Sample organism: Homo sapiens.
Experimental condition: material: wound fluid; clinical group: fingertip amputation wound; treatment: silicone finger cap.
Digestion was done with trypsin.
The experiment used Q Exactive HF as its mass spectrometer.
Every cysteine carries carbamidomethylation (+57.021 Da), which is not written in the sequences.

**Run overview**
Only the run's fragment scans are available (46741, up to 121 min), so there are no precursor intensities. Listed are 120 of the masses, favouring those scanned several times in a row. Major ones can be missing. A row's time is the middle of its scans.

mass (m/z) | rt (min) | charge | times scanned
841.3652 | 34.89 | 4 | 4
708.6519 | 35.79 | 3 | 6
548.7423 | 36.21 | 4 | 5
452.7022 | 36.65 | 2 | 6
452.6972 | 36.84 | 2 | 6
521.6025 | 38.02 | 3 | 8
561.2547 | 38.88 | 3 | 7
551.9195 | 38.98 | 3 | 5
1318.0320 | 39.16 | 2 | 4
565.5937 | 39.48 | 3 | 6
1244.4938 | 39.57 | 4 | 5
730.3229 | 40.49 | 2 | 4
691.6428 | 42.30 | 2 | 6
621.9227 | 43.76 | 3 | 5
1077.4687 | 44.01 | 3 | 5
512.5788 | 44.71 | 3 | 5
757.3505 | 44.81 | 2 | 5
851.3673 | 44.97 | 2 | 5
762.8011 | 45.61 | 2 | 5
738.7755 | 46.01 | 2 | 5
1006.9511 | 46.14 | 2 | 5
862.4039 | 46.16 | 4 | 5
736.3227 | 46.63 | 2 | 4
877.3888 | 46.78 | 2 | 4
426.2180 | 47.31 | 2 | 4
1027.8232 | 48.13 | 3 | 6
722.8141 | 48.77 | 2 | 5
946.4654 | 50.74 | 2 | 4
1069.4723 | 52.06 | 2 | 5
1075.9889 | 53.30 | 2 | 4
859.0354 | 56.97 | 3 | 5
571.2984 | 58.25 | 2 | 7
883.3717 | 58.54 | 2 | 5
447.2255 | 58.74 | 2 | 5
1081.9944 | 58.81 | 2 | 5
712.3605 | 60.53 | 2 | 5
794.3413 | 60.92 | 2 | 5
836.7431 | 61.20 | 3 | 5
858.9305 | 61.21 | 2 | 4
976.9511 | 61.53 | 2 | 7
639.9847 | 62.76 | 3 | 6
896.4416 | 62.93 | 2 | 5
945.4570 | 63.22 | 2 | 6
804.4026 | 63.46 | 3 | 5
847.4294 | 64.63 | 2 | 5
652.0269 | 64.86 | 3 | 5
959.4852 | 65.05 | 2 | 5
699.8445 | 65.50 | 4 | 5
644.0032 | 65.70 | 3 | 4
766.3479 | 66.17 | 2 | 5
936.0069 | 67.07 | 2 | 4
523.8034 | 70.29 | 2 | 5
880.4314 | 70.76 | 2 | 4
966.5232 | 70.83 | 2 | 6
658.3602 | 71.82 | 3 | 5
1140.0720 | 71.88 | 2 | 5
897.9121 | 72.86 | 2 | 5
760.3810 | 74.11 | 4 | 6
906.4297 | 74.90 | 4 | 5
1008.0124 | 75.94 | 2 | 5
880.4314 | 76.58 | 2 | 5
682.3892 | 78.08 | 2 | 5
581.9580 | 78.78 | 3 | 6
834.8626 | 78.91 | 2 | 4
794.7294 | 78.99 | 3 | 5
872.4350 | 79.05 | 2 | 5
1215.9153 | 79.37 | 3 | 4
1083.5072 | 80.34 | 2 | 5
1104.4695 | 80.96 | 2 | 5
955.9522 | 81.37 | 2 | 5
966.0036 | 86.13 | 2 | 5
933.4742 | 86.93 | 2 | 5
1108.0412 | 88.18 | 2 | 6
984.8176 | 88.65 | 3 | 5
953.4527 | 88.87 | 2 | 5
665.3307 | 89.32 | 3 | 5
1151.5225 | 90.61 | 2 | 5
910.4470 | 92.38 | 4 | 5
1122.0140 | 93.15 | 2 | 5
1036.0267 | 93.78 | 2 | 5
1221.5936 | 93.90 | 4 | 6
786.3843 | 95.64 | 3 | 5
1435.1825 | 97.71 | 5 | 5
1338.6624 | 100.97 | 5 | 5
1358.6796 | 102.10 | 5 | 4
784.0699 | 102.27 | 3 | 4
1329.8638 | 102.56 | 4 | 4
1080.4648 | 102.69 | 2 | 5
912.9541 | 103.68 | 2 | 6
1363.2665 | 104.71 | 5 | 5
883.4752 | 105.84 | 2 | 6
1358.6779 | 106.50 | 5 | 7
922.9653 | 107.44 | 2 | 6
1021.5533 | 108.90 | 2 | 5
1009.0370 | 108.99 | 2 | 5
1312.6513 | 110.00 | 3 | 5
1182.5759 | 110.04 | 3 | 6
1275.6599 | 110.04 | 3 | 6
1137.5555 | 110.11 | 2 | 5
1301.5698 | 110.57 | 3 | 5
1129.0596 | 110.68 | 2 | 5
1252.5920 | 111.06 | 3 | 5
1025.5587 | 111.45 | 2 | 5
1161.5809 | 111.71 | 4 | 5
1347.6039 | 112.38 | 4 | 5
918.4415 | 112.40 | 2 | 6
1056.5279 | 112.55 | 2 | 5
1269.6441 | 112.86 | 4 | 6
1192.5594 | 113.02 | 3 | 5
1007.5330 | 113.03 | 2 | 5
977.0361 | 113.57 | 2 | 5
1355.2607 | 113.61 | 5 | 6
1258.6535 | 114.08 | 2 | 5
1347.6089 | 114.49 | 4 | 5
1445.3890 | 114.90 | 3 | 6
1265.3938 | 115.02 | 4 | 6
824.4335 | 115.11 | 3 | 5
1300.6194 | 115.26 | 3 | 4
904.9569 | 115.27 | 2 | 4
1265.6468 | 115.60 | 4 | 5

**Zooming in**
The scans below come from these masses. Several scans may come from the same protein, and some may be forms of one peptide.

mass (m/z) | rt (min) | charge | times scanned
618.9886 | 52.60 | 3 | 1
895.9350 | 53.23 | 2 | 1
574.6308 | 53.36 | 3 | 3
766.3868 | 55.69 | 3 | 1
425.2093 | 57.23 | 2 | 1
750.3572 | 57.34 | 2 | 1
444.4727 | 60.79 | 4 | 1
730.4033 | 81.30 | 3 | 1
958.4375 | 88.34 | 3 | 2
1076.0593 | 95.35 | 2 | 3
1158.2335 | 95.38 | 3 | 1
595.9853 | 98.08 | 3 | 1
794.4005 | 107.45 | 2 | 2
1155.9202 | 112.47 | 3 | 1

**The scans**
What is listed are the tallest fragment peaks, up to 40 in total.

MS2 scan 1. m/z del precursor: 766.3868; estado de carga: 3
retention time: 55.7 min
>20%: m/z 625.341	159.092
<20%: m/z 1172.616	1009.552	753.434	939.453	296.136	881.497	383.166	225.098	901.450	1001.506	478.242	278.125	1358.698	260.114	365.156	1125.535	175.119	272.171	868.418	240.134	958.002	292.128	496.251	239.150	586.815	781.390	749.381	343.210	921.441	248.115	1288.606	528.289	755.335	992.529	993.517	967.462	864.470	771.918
Best hit: QSVSSSYLSWYQQKPGQAPR [probable, 90%]
From: Immunoglobulin kappa variable 3D-7 (IGKV3D-7, A0A0C4DH55)
Peaks accounted for: imm. W = 159.092, y1 = 175.119, y2 = 272.171, internal YQ = 292.128, y3 = 343.210, y5 = 528.289, y10(2+) = 586.815, y6 = 625.341, y7 = 753.434, y8-NH3 = 864.470, y8 = 881.497, b9-H2O = 921.441, b9 = 939.453, y9-NH3 = 992.529, y9 = 1009.552, b10 = 1125.535, y10 = 1172.616, b11 = 1288.606, y11 = 1358.698

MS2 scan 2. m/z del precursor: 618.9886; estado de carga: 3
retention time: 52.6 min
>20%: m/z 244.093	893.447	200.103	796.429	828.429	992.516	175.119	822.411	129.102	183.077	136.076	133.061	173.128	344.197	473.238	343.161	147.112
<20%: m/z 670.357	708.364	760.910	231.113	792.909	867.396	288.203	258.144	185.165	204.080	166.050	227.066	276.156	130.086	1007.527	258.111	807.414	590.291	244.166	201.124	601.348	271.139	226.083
Best hit: AQAGEGVRPSPM(+15.99)QLELR [likely, 75%]
From: Pyridoxal kinase (PDXK, O00764), if the peptide is right
Peaks accounted for: y1 = 175.119, b2-NH3 = 183.077, b2 = 200.103, internal GEG-H2O = 226.083, internal GEG = 244.093, b3 = 271.139, y2 = 288.203, internal GEGV = 343.161, y14-CH4SO(2+) = 760.910, y14(2+) = 792.909, y15-CH4SO(2+) = 796.429, y15(2+) = 828.429

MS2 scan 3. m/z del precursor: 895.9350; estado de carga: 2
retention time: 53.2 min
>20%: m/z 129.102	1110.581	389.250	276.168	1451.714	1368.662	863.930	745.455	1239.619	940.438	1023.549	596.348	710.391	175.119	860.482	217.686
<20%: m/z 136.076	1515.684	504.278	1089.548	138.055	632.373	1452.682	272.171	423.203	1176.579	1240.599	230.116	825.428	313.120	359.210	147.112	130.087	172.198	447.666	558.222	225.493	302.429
Best hit: FKM(+15.99)EESYDLKDTLR [confident, 99%]
From: Serpin B4 (SERPINB4, P48594)
Peaks accounted for: imm. Y = 136.076, y1 = 175.119, b2 = 276.168, b3-CH4SO = 359.210, y3 = 389.250, b3 = 423.203, y4 = 504.278, y5 = 632.373, y6 = 745.455, y7 = 860.482, precursor-CH4SO(2+) = 863.930, y8 = 1023.549, y9 = 1110.581, y10 = 1239.619, y11 = 1368.662, y12 = 1515.684

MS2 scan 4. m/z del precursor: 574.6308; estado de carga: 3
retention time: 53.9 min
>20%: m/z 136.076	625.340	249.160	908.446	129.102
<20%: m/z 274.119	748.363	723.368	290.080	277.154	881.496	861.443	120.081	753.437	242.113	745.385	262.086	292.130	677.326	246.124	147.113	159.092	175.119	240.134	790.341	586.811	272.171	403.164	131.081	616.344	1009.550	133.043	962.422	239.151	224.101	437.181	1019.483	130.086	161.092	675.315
Against scan 1, this peptide measures about 575.27 Da lighter. Recurring here: scan 1's y1, y2, y6, y7, y8, y9 and y10(2+).
Best hit: YLSWYQQKPGQAPR [confident, 99%]
From: Immunoglobulin kappa variable 3D-7 (IGKV3D-7, A0A0C4DH55)
Peaks accounted for: imm. Y = 136.076, imm. W = 159.092, y1 = 175.119, internal SW-CO = 246.124, a2 = 249.160, y2 = 272.171, internal SW = 274.119, b2 = 277.154, internal YQ = 292.130, internal SWY = 437.181, y10(2+) = 586.811, y6 = 625.340, y12(2+) = 723.368, y7 = 753.437, precursor(2+) = 861.443, y8 = 881.496, y9 = 1009.550

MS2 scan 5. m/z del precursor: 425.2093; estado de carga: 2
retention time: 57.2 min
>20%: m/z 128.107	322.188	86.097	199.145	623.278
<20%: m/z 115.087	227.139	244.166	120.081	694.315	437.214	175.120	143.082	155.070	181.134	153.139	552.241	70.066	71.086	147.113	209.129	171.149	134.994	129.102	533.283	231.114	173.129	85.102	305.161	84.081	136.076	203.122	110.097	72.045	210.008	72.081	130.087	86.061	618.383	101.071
Best hit: (+42.01)-LAADDFR [probable, 90%]
From: Keratin, type I cytoskeletal 16 (KRT16, P08779) (or a close relative)
Peaks accounted for: imm. L/I = 86.097, internal AA-CO = 115.087, imm. F = 120.081, a1 = 128.107, internal AA = 143.082, y1 = 175.120, a2 = 199.145, b2-H2O = 209.129, b2 = 227.139, y2-NH3 = 305.161, y2 = 322.188, y3 = 437.214, y4 = 552.241, y5 = 623.278, y6 = 694.315

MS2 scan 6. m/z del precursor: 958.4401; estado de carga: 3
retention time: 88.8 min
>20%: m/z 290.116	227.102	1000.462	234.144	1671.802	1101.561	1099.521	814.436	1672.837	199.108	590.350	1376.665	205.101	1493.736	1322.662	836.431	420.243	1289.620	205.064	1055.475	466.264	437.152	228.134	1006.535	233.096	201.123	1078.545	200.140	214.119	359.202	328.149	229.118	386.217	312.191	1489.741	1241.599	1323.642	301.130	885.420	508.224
Best hit: TMGM(+15.99)VNIFN(+0.98)GDADLSGMTWSHGLSVSK picked at isotope +1 [probable, 90%]
From: Serpin B4 (SERPINB4, P48594)
Peaks accounted for: a2 = 205.101, b2 = 233.096, y2 = 234.144, b3 = 290.116, y4 = 420.243, b4 = 437.152, y6 = 590.350, y8 = 814.436, y20(2+) = 1055.475, y10 = 1101.561, y12 = 1289.620, y13 = 1376.665, y14 = 1489.741

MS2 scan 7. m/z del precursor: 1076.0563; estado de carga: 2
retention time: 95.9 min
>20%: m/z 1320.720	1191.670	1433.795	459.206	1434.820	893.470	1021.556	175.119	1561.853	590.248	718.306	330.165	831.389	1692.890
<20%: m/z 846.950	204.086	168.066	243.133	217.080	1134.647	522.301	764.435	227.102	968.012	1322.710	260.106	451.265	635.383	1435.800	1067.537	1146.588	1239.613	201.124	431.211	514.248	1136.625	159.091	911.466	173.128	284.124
Best hit: TDLEMQIEGLKEELAYLR [confident, 99%]
From: Keratin, type I cytoskeletal 16 (KRT16, P08779) (or a close relative)
Peaks accounted for: y1 = 175.119, b2 = 217.080, internal LE = 243.133, internal MQ = 260.106, b3 = 330.165, a4 = 431.211, y3 = 451.265, b4 = 459.206, y4 = 522.301, b5 = 590.248, y5 = 635.383, b6 = 718.306, y6 = 764.435, b7 = 831.389, y14(2+) = 846.950, y7 = 893.470, y15(2+) = 911.466, y16(2+) = 968.012, y8 = 1021.556, precursor-NH3(2+) = 1067.537, y9 = 1134.647, y10 = 1191.670, y11 = 1320.720, y12 = 1433.795, y13 = 1561.853, y14 = 1692.890

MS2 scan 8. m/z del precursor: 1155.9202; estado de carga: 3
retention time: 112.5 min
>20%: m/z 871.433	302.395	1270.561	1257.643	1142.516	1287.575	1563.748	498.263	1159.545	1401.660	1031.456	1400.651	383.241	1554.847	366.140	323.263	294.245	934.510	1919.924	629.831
Best hit: TMEVPARASSLNSSDIFLLVTASVCYLWFGK picked at isotope +3 [unlikely, 25%]
From: Villin-like protein (VILL, O15195), if the peptide is right
Peaks accounted for: y9-NH3 = 1142.516, y9 = 1159.545, b12 = 1257.643, b18 = 1919.924

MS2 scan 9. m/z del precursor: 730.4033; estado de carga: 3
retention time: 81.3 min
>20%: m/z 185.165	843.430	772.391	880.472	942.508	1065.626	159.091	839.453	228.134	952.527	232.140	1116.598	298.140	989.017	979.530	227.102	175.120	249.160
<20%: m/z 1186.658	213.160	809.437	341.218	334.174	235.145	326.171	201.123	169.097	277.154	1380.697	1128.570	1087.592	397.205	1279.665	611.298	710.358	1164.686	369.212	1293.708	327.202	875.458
Best hit: VIGGLLAGQTYHVAVVCYLR [confident, 99%]
From: Collagen alpha-3(VI) chain (COL6A3, P12111)
Peaks accounted for: y1 = 175.120, a2 = 185.165, b2 = 213.160, internal IGG = 228.134, b4 = 327.202, internal IGGL = 341.218, y4 = 611.298, y5 = 710.358, y6 = 809.437, y15(2+) = 875.458, y7 = 880.472, b18-H2O(2+) = 942.508, y8 = 979.530, y18(2+) = 989.017, y9 = 1116.598, y10 = 1279.665, y11 = 1380.697

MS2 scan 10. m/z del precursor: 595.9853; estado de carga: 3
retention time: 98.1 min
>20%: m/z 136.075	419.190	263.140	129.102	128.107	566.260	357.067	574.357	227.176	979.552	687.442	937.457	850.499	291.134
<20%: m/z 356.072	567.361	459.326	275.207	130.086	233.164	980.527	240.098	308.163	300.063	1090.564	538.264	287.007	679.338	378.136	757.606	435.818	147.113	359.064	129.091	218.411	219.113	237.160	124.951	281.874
Best hit: (+26.02)-TYQFLQEYLDAIKK [probable, 90%]
From: Serpin B4 (SERPINB4, P48594)
Peaks accounted for: y1-H2O = 129.102, y1-NH3 = 130.086, imm. Y = 136.075, y1 = 147.113, a2 = 263.140, y2 = 275.207, b2 = 291.134, b3 = 419.190, y4 = 459.326, a4 = 538.264, b4 = 566.260, y5 = 574.357, b5 = 679.338, y6 = 687.442, y7 = 850.499, y8 = 979.552, y9-NH3 = 1090.564

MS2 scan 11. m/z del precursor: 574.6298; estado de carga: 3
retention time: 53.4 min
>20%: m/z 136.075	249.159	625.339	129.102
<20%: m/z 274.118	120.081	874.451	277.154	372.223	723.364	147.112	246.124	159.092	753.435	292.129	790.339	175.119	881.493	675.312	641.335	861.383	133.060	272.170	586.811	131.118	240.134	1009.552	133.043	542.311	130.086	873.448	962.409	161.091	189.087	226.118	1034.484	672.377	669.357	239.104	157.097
The same precursor as scan 4. Shared peaks include that scan's y1, y2, y6, y7, y8, y9, y10(2+) and y12(2+).
Best hit: YLSWYQQKPGQAPR [confident, 99%]
From: Immunoglobulin kappa variable 3D-7 (IGKV3D-7, A0A0C4DH55)
Peaks accounted for: imm. Y = 136.075, imm. W = 159.092, y1 = 175.119, internal SW-CO = 246.124, a2 = 249.159, y2 = 272.170, internal SW = 274.118, b2 = 277.154, internal YQ = 292.129, y10(2+) = 586.811, y6 = 625.339, y12(2+) = 723.364, y7 = 753.435, y8 = 881.493, y9 = 1009.552

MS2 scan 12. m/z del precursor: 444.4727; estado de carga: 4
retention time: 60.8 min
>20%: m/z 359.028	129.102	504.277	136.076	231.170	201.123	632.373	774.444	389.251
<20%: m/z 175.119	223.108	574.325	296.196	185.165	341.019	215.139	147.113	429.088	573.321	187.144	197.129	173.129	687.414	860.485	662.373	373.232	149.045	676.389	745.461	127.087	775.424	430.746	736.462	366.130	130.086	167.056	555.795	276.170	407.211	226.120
Compared with scan 3, the neutral mass is about 15.99 Da lighter. Shared peaks include scan 3's b2, y1, y3, y4, y5, y6 and y7. Shifted by that mass: scan 3's b3 to 407.211.
Best hit: FKMEESYDLKDTLR [confident, 99%]
From: Serpin B4 (SERPINB4, P48594)
Peaks accounted for: imm. Y = 136.076, y1 = 175.119, b2 = 276.170, internal SYD = 366.130, y6(2+) = 373.232, y3 = 389.251, b3 = 407.211, y7(2+) = 430.746, y4 = 504.277, y9(2+) = 555.795, y5 = 632.373, y6 = 745.461, y7 = 860.485

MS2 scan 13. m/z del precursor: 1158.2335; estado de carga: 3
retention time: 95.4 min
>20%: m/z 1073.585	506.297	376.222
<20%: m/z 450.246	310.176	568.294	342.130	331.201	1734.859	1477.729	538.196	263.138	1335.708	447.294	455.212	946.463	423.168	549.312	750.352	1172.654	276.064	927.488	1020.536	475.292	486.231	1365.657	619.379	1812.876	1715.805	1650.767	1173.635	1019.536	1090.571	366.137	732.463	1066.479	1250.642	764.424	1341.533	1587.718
Best hit: LVYVCDPVLGDKWDGEGSM(+15.99)YVPEDLLPVYK [probable, 90%]
From: Pyridoxal kinase (PDXK, O00764)
Peaks accounted for: internal VY = 263.138, internal CD = 276.064, y2 = 310.176, internal PED = 342.130, b3 = 376.222, internal YVC = 423.168, a4 = 447.294, internal PEDL = 455.212, b4 = 475.292, y4 = 506.297, internal YVCD = 538.196, internal PEDLL = 568.294, y5 = 619.379, y6 = 732.463, b6 = 750.352, b8 = 946.463, y9 = 1073.585, y10 = 1172.654, y11 = 1335.708, y16 = 1812.876

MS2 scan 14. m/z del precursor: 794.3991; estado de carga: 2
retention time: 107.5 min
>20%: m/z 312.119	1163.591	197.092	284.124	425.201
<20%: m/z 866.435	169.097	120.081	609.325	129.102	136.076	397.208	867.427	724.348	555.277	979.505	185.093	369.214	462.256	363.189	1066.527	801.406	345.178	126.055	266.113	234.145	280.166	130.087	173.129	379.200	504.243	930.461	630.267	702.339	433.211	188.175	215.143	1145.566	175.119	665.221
Best hit: none found

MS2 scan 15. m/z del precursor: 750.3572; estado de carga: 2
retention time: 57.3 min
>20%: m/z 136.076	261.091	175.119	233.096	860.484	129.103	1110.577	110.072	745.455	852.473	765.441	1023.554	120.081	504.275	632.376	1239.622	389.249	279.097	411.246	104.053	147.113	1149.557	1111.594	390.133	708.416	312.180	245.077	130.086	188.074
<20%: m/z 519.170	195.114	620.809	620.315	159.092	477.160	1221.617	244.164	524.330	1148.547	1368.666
Relative to scan 12, this peptide measures about 275.16 Da lighter. Recurring here: that scan's y1, y3, y4, y5, y6 and y7.
Best hit: MEESYDLKDTLR [confident, 99%]
From: Serpin B4 (SERPINB4, P48594)
Peaks accounted for: imm. M = 104.053, imm. Y = 136.076, y1 = 175.119, a2 = 233.096, b2 = 261.091, internal YD = 279.097, y3 = 389.249, b3 = 390.133, b4 = 477.160, y4 = 504.275, y10(2+) = 620.315, y5 = 632.376, y6 = 745.455, y7 = 860.484, y8 = 1023.554, y9 = 1110.577, y10-H2O = 1221.617, y10 = 1239.622, y11 = 1368.666

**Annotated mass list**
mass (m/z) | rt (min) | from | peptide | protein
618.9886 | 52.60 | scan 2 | AQAGEGVRPSPM(+15.99)QLELR (uncertain) | PDXK, if the peptide is right
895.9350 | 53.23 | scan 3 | FKM(+15.99)EESYDLKDTLR | SERPINB4
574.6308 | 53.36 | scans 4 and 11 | YLSWYQQKPGQAPR | IGKV3D-7
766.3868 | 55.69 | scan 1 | QSVSSSYLSWYQQKPGQAPR | IGKV3D-7
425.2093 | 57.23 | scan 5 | (+42.01)-LAADDFR | KRT16 (or a close relative)
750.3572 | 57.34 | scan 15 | MEESYDLKDTLR | SERPINB4
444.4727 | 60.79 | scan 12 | FKMEESYDLKDTLR | SERPINB4
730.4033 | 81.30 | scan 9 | VIGGLLAGQTYHVAVVCYLR | COL6A3
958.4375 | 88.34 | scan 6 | TMGM(+15.99)VNIFN(+0.98)GDADLSGMTWSHGLSVSK picked at isotope +1 | SERPINB4
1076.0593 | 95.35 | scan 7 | TDLEMQIEGLKEELAYLR | KRT16 (or a close relative)
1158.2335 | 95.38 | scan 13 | LVYVCDPVLGDKWDGEGSM(+15.99)YVPEDLLPVYK | PDXK
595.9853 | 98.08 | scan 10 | (+26.02)-TYQFLQEYLDAIKK | SERPINB4
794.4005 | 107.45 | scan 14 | not assigned | -
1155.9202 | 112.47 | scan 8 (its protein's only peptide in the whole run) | TMEVPARASSLNSSDIFLLVTASVCYLWFGK picked at isotope +3 (only a guess) | VILL, if the peptide is right (rests on one peptide)

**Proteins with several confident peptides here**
- Scans 1, 4 and 11: 2 peptides of Immunoglobulin kappa variable 3D-7 (IGKV3D-7, A0A0C4DH55). These scans cover residues 50-69 of its 119 residues.
- Scans 3, 6, 10, 12 and 15: 4 peptides of Serpin B4 (SERPINB4, P48594). These scans cover residues 112-125 and 287-327 of its 390 residues.
- Scans 5 and 7: 2 peptides of Keratin, type I cytoskeletal 16 (KRT16, P08779). These scans cover residues 197-203 and 235-252 of its 473 residues. 1 of the peptides could also come from a close relative.